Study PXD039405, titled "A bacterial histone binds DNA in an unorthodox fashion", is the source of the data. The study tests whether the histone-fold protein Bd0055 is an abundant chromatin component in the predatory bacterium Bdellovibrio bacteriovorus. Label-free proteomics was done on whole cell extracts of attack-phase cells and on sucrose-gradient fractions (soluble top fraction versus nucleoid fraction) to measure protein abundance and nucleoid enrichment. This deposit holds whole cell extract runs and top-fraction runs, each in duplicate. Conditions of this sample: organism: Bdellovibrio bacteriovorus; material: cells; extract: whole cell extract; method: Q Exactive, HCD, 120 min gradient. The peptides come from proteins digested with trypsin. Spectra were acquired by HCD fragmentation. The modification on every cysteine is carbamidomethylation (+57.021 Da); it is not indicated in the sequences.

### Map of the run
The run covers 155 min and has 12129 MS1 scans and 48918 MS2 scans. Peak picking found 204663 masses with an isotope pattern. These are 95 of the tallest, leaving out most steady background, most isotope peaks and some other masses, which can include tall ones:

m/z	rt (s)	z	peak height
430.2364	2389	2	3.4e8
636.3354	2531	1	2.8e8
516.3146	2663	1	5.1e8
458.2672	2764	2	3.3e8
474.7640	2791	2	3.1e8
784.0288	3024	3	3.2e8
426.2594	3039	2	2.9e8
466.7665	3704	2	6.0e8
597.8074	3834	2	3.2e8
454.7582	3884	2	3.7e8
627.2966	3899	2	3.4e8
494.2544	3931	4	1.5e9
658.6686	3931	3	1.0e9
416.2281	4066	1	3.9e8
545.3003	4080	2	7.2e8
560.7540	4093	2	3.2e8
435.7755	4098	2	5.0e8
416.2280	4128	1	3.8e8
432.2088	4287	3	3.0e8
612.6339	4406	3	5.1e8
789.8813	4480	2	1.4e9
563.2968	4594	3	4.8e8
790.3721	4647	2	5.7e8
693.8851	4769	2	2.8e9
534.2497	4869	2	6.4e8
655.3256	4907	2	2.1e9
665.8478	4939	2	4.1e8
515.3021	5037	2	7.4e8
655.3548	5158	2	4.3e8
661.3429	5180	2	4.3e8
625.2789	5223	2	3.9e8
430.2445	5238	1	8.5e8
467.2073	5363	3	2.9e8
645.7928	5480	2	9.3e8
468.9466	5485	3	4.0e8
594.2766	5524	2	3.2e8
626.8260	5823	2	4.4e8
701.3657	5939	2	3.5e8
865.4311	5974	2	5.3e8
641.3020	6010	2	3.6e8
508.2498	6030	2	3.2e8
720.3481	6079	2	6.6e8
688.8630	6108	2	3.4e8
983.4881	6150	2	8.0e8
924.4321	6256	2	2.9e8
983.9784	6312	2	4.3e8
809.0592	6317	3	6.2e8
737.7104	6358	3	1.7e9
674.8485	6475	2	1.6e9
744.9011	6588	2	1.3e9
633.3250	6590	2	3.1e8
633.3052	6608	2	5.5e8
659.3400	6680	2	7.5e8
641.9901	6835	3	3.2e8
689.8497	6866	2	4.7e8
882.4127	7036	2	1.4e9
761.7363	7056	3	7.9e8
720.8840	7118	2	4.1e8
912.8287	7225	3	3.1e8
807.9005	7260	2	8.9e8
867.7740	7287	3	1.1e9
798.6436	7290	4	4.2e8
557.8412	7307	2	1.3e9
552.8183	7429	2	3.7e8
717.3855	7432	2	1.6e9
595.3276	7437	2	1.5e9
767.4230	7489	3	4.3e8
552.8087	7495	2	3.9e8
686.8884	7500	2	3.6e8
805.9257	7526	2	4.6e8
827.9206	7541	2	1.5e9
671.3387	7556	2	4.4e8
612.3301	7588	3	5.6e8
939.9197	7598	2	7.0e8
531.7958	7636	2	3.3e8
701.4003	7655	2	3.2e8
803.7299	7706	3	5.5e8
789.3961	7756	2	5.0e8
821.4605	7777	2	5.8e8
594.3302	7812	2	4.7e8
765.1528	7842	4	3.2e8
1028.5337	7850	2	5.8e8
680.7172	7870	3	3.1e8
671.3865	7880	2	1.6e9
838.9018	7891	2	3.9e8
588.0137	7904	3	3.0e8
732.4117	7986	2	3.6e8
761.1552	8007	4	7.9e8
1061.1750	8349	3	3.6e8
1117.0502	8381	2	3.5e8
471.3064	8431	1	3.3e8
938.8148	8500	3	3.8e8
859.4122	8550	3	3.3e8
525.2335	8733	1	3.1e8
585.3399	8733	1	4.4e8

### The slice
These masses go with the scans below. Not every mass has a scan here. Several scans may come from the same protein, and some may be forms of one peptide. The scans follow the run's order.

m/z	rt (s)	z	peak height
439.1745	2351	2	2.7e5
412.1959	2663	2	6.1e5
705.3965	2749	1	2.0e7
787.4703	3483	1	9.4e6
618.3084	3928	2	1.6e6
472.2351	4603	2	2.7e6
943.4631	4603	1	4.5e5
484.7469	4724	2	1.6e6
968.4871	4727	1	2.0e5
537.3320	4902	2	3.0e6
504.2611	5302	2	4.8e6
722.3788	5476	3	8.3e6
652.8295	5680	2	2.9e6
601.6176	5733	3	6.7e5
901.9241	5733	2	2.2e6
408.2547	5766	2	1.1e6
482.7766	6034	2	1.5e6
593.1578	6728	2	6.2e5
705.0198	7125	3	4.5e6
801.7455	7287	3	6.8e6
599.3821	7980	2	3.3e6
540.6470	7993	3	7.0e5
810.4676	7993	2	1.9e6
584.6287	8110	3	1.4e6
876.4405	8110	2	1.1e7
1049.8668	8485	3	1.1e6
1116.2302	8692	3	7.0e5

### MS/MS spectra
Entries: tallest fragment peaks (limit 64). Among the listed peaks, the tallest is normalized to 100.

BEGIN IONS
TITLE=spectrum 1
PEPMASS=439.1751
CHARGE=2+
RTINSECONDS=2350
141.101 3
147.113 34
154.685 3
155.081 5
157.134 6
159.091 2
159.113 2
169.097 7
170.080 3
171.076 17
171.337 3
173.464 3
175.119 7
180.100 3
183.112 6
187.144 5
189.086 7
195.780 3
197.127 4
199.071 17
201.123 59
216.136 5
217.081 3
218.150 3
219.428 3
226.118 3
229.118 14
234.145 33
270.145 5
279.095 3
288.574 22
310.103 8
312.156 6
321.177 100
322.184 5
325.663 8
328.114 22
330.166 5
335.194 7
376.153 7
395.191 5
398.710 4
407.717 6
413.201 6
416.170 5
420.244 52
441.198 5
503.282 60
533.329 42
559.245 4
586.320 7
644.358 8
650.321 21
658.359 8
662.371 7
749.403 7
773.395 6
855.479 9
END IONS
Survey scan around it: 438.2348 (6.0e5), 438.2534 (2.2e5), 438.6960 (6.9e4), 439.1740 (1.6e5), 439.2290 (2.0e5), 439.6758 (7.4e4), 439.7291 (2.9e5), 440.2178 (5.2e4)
Peptide call: not identified

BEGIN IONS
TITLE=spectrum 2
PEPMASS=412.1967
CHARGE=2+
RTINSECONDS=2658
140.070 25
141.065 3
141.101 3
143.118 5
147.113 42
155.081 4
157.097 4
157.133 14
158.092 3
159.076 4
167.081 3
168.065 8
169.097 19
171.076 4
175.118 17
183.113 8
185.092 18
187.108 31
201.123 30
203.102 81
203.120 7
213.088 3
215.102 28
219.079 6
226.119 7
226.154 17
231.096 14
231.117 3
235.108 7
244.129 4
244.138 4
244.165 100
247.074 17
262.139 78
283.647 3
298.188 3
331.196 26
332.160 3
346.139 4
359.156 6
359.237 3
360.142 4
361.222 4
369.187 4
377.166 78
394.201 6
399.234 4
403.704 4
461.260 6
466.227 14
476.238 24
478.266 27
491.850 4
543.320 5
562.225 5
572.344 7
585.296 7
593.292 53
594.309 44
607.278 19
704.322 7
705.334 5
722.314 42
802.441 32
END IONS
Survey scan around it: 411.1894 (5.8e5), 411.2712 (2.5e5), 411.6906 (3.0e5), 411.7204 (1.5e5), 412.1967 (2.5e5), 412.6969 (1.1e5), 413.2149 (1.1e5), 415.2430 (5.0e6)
Peptide call: TEDFSPK (99%)
Fragment matches: {"244.165": "y2", "203.102": "a2", "593.292": "y5", "147.113": "y1", "478.266": "y4", "331.196": "y3", "226.154": "y2-H2O", "231.096": "b2", "704.322": "y6-H2O", "332.160": "FSP internal", "213.088": "b2-H2O"}

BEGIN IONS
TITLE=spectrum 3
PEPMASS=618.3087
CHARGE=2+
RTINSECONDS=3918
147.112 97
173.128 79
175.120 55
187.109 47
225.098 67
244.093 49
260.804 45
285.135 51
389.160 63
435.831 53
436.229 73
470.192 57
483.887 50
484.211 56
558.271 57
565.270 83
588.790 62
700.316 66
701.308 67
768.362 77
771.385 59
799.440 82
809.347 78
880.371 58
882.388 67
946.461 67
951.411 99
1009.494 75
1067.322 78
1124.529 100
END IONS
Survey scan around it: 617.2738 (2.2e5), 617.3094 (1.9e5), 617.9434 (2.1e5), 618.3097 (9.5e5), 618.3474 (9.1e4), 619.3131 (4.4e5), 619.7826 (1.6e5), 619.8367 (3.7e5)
Peptide call: not identified

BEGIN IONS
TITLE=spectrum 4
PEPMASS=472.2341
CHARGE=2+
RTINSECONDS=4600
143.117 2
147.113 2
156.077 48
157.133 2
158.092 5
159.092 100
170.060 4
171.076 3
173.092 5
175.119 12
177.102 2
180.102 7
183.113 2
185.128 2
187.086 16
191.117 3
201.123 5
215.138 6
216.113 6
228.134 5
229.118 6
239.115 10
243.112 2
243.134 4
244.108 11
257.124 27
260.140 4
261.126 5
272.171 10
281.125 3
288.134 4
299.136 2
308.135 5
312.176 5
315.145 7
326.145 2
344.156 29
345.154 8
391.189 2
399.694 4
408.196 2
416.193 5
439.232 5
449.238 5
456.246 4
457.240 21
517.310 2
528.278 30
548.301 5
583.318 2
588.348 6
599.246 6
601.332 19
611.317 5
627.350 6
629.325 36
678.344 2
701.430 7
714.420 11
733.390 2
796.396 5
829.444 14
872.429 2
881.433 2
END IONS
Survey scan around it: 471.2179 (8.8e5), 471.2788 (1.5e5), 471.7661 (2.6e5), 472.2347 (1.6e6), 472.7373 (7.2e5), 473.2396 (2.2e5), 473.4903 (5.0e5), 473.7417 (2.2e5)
Peptide call: AGWTALSTH (99%)
Fragment matches: {"159.092": "immonium W", "156.077": "y1", "629.325": "y6", "528.278": "y5", "344.156": "y3", "257.124": "y2", "457.240": "y4", "244.108": "GW internal", "239.115": "y2-H2O", "345.154": "GWT internal", "315.145": "b3", "216.113": "GW-CO internal", "201.123": "LS internal", "173.092": "TA internal", "439.232": "y4-H2O", "611.317": "y6-H2O", "416.193": "b4", "288.134": "WT internal", "260.140": "WT-CO internal", "872.429": "y8", "326.145": "y3-H2O", "185.128": "AL internal", "157.133": "AL-CO internal", "183.113": "LS-H2O internal"}

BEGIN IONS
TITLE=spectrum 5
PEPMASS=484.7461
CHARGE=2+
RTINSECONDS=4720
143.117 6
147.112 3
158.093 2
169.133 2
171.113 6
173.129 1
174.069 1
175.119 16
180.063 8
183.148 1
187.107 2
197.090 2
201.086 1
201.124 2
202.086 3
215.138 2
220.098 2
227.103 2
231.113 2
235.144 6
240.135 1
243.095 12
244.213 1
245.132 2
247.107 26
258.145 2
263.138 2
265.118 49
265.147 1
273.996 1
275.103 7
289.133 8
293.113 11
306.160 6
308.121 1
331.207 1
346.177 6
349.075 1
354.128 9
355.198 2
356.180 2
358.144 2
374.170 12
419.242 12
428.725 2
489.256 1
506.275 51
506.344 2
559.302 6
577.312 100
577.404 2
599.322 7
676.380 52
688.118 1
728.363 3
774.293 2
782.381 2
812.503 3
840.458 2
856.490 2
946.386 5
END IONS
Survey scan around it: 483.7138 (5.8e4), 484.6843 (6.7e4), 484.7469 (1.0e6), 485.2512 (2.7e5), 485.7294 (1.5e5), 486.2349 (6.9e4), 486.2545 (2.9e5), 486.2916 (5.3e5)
Peptide call: EYVASLMR (99%)
Fragment matches: {"577.312": "y5", "676.380": "y6", "506.275": "y4", "265.118": "a2", "175.119": "y1", "419.242": "y3", "374.170": "b3-H2O", "293.113": "b2", "289.133": "y2-NH3", "275.103": "b2-H2O", "235.144": "YV-CO internal", "306.160": "y2", "171.113": "VA internal", "559.302": "y5-H2O", "143.117": "VA-CO internal", "201.124": "SL internal", "245.132": "LM internal", "263.138": "YV internal", "258.145": "VAS internal", "158.093": "y1-NH3", "240.135": "VAS-H2O internal", "173.129": "SL-CO internal"}

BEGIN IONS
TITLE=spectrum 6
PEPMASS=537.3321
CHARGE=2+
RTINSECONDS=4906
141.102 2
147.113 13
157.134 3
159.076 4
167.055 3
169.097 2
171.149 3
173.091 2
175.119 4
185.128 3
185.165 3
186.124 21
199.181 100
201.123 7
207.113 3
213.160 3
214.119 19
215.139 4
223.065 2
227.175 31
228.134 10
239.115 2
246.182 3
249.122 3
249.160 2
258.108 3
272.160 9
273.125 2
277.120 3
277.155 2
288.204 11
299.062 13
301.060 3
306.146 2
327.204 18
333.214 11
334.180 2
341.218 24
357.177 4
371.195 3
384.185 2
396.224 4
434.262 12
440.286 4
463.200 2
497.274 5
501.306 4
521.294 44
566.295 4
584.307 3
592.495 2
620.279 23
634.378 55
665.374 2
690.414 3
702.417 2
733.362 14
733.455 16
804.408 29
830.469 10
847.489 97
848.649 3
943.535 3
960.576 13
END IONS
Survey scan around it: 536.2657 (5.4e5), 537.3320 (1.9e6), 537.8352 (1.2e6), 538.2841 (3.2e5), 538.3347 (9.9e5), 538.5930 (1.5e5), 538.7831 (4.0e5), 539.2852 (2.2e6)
Peptide call: IINVISTSVK (98%)
Fragment matches: {"199.181": "a2", "847.489": "y8", "634.378": "y6", "521.294": "y5", "227.175": "b2", "341.218": "b3", "186.124": "NV-CO internal", "214.119": "NV internal", "327.204": "INV internal", "147.113": "y1", "960.576": "y9", "434.262": "y4", "333.214": "y3", "228.134": "IN internal", "830.469": "y8-NH3", "201.123": "IS internal", "440.286": "b4", "185.165": "VI-CO internal", "246.182": "y2", "213.160": "VI internal"}

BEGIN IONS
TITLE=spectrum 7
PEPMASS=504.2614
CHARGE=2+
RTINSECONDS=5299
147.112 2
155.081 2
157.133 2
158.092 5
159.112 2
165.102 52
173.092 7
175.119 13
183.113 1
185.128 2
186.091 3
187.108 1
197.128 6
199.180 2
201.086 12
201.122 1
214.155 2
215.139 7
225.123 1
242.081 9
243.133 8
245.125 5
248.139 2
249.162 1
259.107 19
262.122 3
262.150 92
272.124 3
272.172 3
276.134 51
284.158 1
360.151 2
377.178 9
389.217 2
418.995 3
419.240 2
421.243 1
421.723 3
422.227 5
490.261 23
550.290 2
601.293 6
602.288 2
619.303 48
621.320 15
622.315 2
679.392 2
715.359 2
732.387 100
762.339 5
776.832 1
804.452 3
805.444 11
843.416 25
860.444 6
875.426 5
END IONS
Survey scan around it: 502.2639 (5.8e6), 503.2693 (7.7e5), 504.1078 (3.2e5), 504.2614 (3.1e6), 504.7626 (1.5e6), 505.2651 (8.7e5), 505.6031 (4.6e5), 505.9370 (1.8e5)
Peptide call: FQIEIDSR (99%)
Fragment matches: {"732.387": "y6", "262.150": "y2", "276.134": "b2", "619.303": "y5", "843.416": "y7-NH3", "490.261": "y4", "259.107": "b2-NH3", "175.119": "y1", "377.178": "y3", "243.133": "IE internal", "215.139": "IE-CO internal", "860.444": "y7", "601.293": "y5-H2O", "245.125": "y2-NH3", "158.092": "y1-NH3", "421.723": "y7-H2O(2+)", "248.139": "a2", "715.359": "y6-NH3", "360.151": "y3-NH3", "389.217": "b3", "225.123": "IE-H2O internal"}

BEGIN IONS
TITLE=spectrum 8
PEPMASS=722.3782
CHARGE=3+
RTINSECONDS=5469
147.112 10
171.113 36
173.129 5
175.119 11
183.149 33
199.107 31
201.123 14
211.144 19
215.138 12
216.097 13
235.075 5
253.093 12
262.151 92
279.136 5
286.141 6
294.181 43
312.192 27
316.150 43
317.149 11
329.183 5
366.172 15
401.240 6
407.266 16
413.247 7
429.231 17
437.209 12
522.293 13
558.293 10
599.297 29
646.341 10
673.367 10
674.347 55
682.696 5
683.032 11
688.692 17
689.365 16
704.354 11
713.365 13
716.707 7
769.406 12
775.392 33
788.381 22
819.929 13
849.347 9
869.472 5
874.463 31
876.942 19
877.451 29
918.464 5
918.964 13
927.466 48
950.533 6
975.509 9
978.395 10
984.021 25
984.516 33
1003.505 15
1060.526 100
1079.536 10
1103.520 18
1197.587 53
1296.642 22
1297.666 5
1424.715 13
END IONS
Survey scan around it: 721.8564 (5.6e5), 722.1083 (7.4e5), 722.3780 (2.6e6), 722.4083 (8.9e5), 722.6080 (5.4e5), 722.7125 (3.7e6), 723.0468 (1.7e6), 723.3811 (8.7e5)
Peptide call: TPLTNTLQVHGEVTPLSDSR (99%)
Fragment matches: {"1060.526": "y10", "262.151": "y2", "674.347": "y6", "1197.587": "y11", "927.466": "y17(2+)", "294.181": "b3-H2O", "316.150": "LSD internal", "171.113": "a2", "984.516": "y18(2+) iso1", "775.392": "y7", "183.149": "PL-CO internal", "199.107": "b2", "874.463": "y8", "877.451": "y16(2+) iso1", "599.297": "y11(2+)", "312.192": "b3", "984.021": "y18(2+)", "1296.642": "y12", "876.942": "y16(2+)", "211.144": "PL internal", "688.692": "y19(3+)", "1003.505": "y9", "201.123": "VT internal", "216.097": "TN internal", "918.964": "y17-NH3(2+)", "1424.715": "y13", "819.929": "y15(2+)", "769.406": "y14(2+)", "215.138": "LT internal", "704.354": "y13-NH3(2+)", "175.119": "y1", "646.341": "b12(2+)", "975.509": "y18-NH3(2+)", "716.707": "parent-NH3(3+)", "286.141": "GEV internal", "950.533": "b9-H2O", "173.129": "VT-CO internal", "918.464": "y17-H2O(2+)", "329.183": "LTN internal", "869.472": "b8"}

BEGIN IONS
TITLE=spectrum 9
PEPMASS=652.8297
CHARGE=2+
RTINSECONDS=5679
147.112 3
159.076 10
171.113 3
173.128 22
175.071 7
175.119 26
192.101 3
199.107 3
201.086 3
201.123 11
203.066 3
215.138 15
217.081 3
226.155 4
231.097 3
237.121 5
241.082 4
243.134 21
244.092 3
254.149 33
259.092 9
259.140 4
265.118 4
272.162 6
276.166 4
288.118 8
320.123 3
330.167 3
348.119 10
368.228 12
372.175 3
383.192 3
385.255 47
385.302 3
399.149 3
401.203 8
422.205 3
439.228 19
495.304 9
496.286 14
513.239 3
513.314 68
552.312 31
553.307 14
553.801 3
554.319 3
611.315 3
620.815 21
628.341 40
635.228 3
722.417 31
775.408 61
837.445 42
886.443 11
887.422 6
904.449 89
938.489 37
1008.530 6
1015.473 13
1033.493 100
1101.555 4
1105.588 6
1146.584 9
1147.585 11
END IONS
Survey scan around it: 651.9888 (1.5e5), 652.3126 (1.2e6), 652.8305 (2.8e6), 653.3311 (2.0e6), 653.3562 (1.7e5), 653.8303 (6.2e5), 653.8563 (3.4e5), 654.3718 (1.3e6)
Peptide call: ASIEEFDQPLR (99%)
Fragment matches: {"1033.493": "y8", "904.449": "y7", "513.314": "y4", "775.408": "y6", "385.255": "y3", "628.341": "y5", "254.149": "b3-H2O", "175.119": "y1", "173.128": "SI-CO internal", "243.134": "IE internal", "215.138": "IE-CO internal", "496.286": "y4-NH3", "1015.473": "y8-H2O", "368.228": "y3-NH3", "201.123": "SI internal", "886.443": "y7-H2O", "1147.585": "y9 iso1", "159.076": "b2", "1146.584": "y9", "259.092": "EE internal", "495.304": "y4-H2O", "401.203": "b4", "272.162": "b3", "887.422": "y7-NH3", "241.082": "EE-H2O internal", "330.167": "SIE internal", "383.192": "b4-H2O", "372.175": "IEE internal", "611.315": "y5-NH3", "231.097": "EE-CO internal", "244.092": "DQ internal"}

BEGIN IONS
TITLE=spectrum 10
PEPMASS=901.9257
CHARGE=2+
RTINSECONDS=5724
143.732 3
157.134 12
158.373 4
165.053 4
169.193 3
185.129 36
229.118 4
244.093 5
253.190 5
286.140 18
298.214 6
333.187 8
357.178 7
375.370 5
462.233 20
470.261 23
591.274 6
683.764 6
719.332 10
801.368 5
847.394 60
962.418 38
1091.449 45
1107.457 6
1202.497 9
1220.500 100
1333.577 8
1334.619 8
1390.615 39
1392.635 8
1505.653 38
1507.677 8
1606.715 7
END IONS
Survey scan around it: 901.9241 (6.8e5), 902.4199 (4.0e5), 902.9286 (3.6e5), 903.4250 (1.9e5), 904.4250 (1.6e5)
Peptide call: ALIDGIEEDGAQEEASR (99%)
Fragment matches: {"1220.500": "y11", "847.394": "y8", "1091.449": "y10", "1390.615": "y13", "1505.653": "y14", "962.418": "y9", "185.129": "b2", "470.261": "b5", "462.233": "y4", "286.140": "IDG internal", "157.134": "a2", "719.332": "y6", "1202.497": "y11-H2O", "333.187": "y3", "1333.577": "y12", "591.274": "y5", "298.214": "b3", "244.093": "DGA internal", "229.118": "ID internal"}

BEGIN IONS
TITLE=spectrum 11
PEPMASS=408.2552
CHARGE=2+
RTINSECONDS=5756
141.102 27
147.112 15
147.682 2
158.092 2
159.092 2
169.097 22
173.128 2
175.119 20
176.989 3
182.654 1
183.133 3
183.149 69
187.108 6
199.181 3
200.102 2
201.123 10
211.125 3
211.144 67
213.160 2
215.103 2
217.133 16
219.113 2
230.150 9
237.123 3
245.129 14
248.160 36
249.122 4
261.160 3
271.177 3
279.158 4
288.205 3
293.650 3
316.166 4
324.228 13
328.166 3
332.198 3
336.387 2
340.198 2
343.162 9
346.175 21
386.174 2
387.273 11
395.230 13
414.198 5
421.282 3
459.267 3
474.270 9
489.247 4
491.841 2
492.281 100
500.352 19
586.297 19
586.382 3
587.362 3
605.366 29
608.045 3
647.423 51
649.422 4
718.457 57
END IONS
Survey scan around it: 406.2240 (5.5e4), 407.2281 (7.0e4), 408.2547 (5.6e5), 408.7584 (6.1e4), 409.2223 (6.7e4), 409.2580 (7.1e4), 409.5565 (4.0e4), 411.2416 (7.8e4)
Peptide call: PLIPFTK (99%)
Fragment matches: {"492.281": "y4", "183.149": "a2", "211.144": "b2", "718.457": "y6", "248.160": "y2", "605.366": "y5", "346.175": "PFT internal", "217.133": "PF-CO internal", "147.112": "y1", "245.129": "PF internal", "395.230": "y3", "324.228": "b3", "230.150": "y2-H2O", "474.270": "y4-H2O", "249.122": "FT internal", "587.362": "y5-H2O", "421.282": "b4", "328.166": "PFT-H2O internal"}

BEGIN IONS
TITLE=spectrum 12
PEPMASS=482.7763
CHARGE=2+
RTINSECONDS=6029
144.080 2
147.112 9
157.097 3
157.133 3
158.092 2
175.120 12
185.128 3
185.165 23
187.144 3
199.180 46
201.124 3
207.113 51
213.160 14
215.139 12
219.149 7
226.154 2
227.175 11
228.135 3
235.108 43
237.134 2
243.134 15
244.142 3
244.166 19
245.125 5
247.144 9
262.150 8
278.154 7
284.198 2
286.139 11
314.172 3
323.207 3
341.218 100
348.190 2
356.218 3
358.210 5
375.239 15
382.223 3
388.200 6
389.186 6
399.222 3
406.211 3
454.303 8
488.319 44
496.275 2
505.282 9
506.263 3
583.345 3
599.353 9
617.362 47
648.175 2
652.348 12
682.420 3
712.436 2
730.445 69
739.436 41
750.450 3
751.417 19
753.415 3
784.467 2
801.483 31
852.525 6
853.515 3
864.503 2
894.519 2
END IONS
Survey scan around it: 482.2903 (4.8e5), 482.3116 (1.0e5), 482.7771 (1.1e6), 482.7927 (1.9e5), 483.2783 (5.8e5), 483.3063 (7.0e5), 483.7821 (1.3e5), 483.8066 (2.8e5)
Peptide call: YALEILSR (99%)
Fragment matches: {"730.445": "y6", "207.113": "a2", "617.362": "y5", "488.319": "y4", "235.108": "b2", "801.483": "y7", "243.134": "LE internal", "375.239": "y3", "215.139": "LE-CO internal", "175.120": "y1", "599.353": "y5-H2O", "262.150": "y2", "245.125": "y2-NH3", "358.210": "y3-NH3", "244.142": "y2-H2O", "201.124": "LS internal", "314.172": "ALE internal", "356.218": "LEI internal", "185.128": "AL internal", "157.133": "AL-CO internal", "712.436": "y6-H2O", "348.190": "b3", "158.092": "y1-NH3"}
Another precursor seems to contribute: LLGVEIPPK (2+, m/z 483.31): y1 147.112, b2 227.175, y2 244.166, b3 284.198, y3 341.218, y4 454.303, y5 583.345, y7 739.436, y8 852.525

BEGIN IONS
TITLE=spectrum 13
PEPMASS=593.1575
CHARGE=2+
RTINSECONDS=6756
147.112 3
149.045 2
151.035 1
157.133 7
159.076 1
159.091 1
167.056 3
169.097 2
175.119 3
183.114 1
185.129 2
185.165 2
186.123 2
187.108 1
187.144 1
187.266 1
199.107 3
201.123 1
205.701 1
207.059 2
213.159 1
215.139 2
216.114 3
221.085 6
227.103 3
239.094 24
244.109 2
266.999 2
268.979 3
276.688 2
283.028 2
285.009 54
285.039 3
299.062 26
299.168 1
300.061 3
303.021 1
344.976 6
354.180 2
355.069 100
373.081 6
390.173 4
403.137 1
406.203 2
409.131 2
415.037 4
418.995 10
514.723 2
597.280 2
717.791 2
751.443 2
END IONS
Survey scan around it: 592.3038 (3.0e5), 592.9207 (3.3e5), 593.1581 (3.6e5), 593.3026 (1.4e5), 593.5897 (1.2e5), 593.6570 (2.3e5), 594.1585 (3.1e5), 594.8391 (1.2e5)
Peptide call: no confident match

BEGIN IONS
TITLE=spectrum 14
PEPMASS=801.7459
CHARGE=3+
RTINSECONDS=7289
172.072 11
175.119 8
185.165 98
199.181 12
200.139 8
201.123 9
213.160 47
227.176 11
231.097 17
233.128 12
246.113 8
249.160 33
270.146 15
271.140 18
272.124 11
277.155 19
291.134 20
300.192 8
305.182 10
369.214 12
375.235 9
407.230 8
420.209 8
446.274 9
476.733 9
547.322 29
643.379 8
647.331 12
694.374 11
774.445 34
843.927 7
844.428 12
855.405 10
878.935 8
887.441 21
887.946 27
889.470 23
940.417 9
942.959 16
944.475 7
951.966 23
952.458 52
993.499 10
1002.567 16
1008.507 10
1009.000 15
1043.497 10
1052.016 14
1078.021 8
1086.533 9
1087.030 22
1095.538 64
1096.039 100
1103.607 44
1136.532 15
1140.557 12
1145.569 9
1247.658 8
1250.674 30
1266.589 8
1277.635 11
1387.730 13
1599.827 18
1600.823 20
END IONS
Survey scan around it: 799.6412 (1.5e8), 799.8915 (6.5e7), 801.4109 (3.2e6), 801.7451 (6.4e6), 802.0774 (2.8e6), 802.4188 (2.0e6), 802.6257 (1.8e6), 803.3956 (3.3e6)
Peptide call: LVSSIESSPDHFTLDNITALSR with an M+1 precursor (99%)
Fragment matches: {"1096.039": "y20(2+) iso1", "185.165": "a2", "1095.538": "y20(2+)", "213.160": "b2", "1103.607": "y10", "774.445": "y7", "1250.674": "y11", "547.322": "y5", "887.946": "y16(2+) iso1", "951.966": "y17(2+)", "889.470": "y8", "1087.030": "y20-NH3(2+)", "887.441": "y16(2+)", "1600.823": "y14 iso1", "1599.827": "y14", "1002.567": "y9", "942.959": "y17-H2O(2+)", "1009.000": "y18(2+) iso1", "1052.016": "y19(2+)", "1387.730": "y12", "844.428": "y15(2+) iso1", "369.214": "b4-H2O", "272.124": "SSP internal", "694.374": "y12(2+)", "1008.507": "y18(2+)", "1043.497": "y19-NH3(2+)", "1086.533": "y20-H2O(2+)", "201.123": "SI internal", "446.274": "y4", "375.235": "y3", "878.935": "y16-NH3(2+)", "643.379": "y6-NH3", "175.119": "y1", "300.192": "b3", "843.927": "y15(2+)"}

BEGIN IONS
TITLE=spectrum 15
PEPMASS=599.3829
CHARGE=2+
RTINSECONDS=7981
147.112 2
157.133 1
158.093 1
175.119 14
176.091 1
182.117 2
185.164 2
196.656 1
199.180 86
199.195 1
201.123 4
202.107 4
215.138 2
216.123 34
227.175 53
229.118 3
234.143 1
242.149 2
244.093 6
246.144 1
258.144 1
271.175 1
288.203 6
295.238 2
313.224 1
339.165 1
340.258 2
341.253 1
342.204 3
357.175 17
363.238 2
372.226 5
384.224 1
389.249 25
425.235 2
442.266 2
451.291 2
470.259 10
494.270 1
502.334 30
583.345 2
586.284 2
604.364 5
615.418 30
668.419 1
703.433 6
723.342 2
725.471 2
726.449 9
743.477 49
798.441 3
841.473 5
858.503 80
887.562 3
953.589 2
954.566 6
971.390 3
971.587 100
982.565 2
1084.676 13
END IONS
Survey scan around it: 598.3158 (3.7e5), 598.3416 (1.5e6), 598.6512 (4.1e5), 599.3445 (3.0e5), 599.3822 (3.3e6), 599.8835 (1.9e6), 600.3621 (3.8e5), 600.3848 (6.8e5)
Peptide call: LLLDQLITLR (99%)
Fragment matches: {"971.587": "y8", "199.180": "a2", "858.503": "y7", "227.175": "b2", "743.477": "y6", "502.334": "y4", "615.418": "y5", "389.249": "y3", "357.175": "LDQ internal", "175.119": "y1", "1084.676": "y9", "470.259": "LLDQ internal", "726.449": "y6-NH3", "244.093": "DQ internal", "288.203": "y2", "954.566": "y8-NH3", "841.473": "y7-NH3", "372.226": "y3-NH3", "201.123": "LD-CO internal", "229.118": "LD internal", "342.204": "LLD internal", "583.345": "b5", "725.471": "y6-H2O", "340.258": "b3", "215.138": "IT internal", "242.149": "QL internal", "363.238": "y6-H2O(2+)", "271.175": "y2-NH3", "158.093": "y1-NH3"}

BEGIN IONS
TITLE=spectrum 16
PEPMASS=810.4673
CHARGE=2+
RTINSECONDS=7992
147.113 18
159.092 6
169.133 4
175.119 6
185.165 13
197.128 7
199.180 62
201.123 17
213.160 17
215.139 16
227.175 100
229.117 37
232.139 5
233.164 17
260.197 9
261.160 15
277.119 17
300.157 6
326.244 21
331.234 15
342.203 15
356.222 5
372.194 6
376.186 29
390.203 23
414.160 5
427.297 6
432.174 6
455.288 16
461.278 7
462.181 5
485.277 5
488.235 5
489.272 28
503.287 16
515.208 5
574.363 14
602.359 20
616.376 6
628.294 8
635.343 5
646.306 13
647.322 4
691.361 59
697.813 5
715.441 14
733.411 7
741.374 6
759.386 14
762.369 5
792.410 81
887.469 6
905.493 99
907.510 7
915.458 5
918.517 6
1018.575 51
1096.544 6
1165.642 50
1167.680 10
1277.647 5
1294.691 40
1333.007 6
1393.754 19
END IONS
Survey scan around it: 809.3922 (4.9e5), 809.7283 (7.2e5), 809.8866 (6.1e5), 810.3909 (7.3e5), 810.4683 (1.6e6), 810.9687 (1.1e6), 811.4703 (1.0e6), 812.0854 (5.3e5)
Peptide call: LLVEFIITGSTDAIK (99%)
Fragment matches: {"227.175": "b2", "905.493": "y9", "792.410": "y8", "199.180": "a2", "691.361": "y7", "1018.575": "y10", "1165.642": "y11", "1294.691": "y12", "229.117": "VE internal", "376.186": "VEF internal", "489.272": "LVEF internal", "390.203": "EFI internal", "326.244": "b3", "602.359": "b5", "1393.754": "y13", "147.113": "y1", "213.160": "LV internal", "201.123": "VE-CO internal", "277.119": "EF internal", "233.164": "FI-CO internal", "455.288": "b4", "503.287": "EFII internal", "215.139": "IT internal", "331.234": "y3", "342.203": "LVE internal", "261.160": "FI internal", "715.441": "b6", "574.363": "a5", "185.165": "LV-CO internal", "260.197": "y2", "197.128": "IT-H2O internal", "300.157": "DAI internal", "372.194": "EFI-H2O internal"}

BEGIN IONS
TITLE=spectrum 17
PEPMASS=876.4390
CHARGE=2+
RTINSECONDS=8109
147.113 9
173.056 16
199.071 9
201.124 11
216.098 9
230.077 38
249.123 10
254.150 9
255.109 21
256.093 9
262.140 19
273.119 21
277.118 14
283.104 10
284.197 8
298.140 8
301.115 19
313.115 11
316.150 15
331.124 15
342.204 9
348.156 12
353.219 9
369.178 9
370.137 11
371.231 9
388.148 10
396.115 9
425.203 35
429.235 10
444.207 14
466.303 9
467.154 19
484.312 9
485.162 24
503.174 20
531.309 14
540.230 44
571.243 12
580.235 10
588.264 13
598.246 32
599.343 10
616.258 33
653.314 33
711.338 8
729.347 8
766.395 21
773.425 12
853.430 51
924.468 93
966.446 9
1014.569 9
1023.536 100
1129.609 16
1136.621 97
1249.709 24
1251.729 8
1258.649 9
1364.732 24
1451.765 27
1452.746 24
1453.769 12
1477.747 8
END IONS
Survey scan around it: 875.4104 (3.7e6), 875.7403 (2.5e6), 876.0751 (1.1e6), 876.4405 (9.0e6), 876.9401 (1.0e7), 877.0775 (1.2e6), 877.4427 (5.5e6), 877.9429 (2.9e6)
Peptide call: GDGASDIIVASLLDYDK (99%)
Fragment matches: {"1023.536": "y9", "1136.621": "y10", "924.468": "y8", "853.430": "y7", "540.230": "y4", "230.077": "b3", "425.203": "y3", "616.258": "b7", "653.314": "y5", "598.246": "b7-H2O", "1451.765": "y13", "1249.709": "y11", "485.162": "b6-H2O", "1364.732": "y12", "273.119": "a4", "766.395": "y6", "503.174": "b6", "262.140": "y2", "301.115": "b4", "173.056": "b2", "316.150": "SDI internal", "331.124": "DGAS internal", "588.264": "a7", "370.137": "b5-H2O", "201.124": "SL internal", "283.104": "b4-H2O", "429.235": "SDII internal", "388.148": "b5", "216.098": "GAS internal", "147.113": "y1", "371.231": "IVAS internal", "342.204": "DII internal", "729.347": "b8", "298.140": "SDI-H2O internal", "711.338": "b8-H2O", "284.197": "IVA internal"}

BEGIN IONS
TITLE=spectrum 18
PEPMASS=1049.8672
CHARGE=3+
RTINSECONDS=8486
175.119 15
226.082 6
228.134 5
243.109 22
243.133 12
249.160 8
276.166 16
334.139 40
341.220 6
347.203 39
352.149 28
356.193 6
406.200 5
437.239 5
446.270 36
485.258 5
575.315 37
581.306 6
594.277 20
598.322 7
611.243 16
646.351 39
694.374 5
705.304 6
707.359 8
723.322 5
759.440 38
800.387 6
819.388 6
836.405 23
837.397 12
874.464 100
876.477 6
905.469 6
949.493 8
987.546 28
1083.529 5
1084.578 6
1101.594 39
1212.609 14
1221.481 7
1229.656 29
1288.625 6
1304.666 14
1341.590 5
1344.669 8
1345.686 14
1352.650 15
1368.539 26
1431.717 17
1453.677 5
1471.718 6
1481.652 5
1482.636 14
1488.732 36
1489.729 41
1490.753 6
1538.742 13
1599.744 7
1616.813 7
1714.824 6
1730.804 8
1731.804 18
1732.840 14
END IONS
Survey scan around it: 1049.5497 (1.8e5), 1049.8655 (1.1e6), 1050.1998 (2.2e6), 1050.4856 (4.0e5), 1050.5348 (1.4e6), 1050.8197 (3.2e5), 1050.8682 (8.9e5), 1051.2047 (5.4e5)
Peptide call: STYIELEIQNLLNQGSDQNIDLAEVATR (99%)
Fragment matches: {"874.464": "y8", "1489.729": "y14 iso1", "334.139": "b3-H2O", "646.351": "y6", "347.203": "y3", "1101.594": "y10", "759.440": "y7", "575.315": "y5", "446.270": "y4", "1488.732": "y14", "1229.656": "y11", "352.149": "b3", "987.546": "y9", "836.405": "b7", "243.109": "QN internal", "594.277": "b5", "1431.717": "y13", "276.166": "y2", "175.119": "y1", "1304.666": "b11", "1212.609": "y11-NH3", "243.133": "IE internal", "949.493": "b8", "1344.669": "y12", "1730.804": "y16", "707.359": "b6", "1616.813": "y15", "1599.744": "y15-NH3", "800.387": "y15-NH3(2+)", "356.193": "IQN internal", "341.220": "NLL internal", "1084.578": "y10-NH3", "1471.718": "y14-NH3", "406.200": "YIE internal", "228.134": "NL internal", "485.258": "IELE internal"}

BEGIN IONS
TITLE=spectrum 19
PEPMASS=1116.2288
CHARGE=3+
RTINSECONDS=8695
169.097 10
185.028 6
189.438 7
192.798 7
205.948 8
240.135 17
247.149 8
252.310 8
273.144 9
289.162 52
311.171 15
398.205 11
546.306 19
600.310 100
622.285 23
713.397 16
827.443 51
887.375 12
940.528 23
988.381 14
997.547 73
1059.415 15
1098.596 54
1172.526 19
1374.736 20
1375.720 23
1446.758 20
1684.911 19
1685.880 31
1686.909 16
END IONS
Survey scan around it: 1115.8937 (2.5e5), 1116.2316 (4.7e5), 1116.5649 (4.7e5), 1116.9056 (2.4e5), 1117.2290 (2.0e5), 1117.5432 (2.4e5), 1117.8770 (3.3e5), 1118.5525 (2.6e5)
Peptide call: VGEPEEM(+15.99)AEAIAFLASPAAAYITGINLPVDGGR with an M+1 precursor (90%)
Fragment matches: {"600.310": "y6", "997.547": "y10", "1098.596": "y11", "289.162": "y3", "827.443": "y8", "940.528": "y9", "1374.736": "y13", "1172.526": "b11", "1684.911": "y17", "240.135": "PAA internal", "713.397": "y7", "1059.415": "b10", "311.171": "PAAA internal", "988.381": "b9", "169.097": "PA internal"}

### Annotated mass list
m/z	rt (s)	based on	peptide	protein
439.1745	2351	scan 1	unknown	-
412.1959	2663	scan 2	TEDFSPK	Uncharacterized protein (Q6MKB3)
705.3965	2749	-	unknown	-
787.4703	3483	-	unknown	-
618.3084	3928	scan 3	unknown	-
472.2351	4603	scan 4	AGWTALSTH	DOMON-like domain-containing protein (Q6MKA7)
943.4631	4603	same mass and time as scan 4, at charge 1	AGWTALSTH	DOMON-like domain-containing protein (Q6MKA7)
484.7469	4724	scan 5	EYVASLMR	Uncharacterized protein (Q6MNS6)
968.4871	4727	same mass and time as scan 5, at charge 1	EYVASLMR	Uncharacterized protein (Q6MNS6)
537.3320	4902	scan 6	IINVISTSVK	Putative short-chain dehydrogenase/reductase (Q6MQG2)
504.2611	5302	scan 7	FQIEIDSR	DOMON-like domain-containing protein (Q6MKA7)
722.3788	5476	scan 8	TPLTNTLQVHGEVTPLSDSR	DOMON-like domain-containing protein (Q6MKA7)
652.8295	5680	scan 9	ASIEEFDQPLR	Putative short-chain dehydrogenase/reductase (Q6MQG2)
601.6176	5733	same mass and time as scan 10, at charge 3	ALIDGIEEDGAQEEASR	Uncharacterized protein (Q6MKB3)
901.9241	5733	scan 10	ALIDGIEEDGAQEEASR	Uncharacterized protein (Q6MKB3)
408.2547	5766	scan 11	PLIPFTK	DOMON-like domain-containing protein (Q6MKA7)
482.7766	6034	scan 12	YALEILSR	Uncharacterized protein (Q6MKB3)
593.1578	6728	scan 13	unknown	-
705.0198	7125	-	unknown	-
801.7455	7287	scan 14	LVSSIESSPDHFTLDNITALSR with an M+1 precursor	Uncharacterized protein (Q6MKB3)
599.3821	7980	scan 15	LLLDQLITLR	Uncharacterized protein (Q6MKB3)
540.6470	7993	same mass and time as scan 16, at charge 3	LLVEFIITGSTDAIK	DOMON-like domain-containing protein (Q6MKA7)
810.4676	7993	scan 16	LLVEFIITGSTDAIK	DOMON-like domain-containing protein (Q6MKA7)
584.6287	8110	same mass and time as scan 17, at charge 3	GDGASDIIVASLLDYDK	Uncharacterized protein (Q6MNS6)
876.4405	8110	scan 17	GDGASDIIVASLLDYDK	Uncharacterized protein (Q6MNS6)
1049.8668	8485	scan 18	STYIELEIQNLLNQGSDQNIDLAEVATR	Uncharacterized protein (Q6MKB3)
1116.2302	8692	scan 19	VGEPEEM(+15.99)AEAIAFLASPAAAYITGINLPVDGGR with an M+1 precursor	Putative short-chain dehydrogenase/reductase (Q6MQG2)

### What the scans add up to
- Scans 2, 10, 12, 14, 15 and 18: 6 peptides of Uncharacterized protein (Bd2492, Q6MKB3). These scans cover residues 2-51, 100-116, 148-157, 193-200 and 210-216 of its 353 residues.
- Scans 4, 7, 8, 11 and 16: 5 peptides of DOMON-like domain-containing protein (Bd2499, Q6MKA7). These scans cover residues 3-44, 123-130 and 169-177 of its 177 residues.
- Scans 5 and 17: 2 peptides of Uncharacterized protein (Bd1161, Q6MNS6). These scans cover residues 72-79 and 188-204 of its 233 residues.
- Scans 6, 9 and 19: 3 peptides of Putative short-chain dehydrogenase/reductase (Bd0506, Q6MQG2). These scans cover residues 119-129, 154-163 and 241-273 of its 277 residues.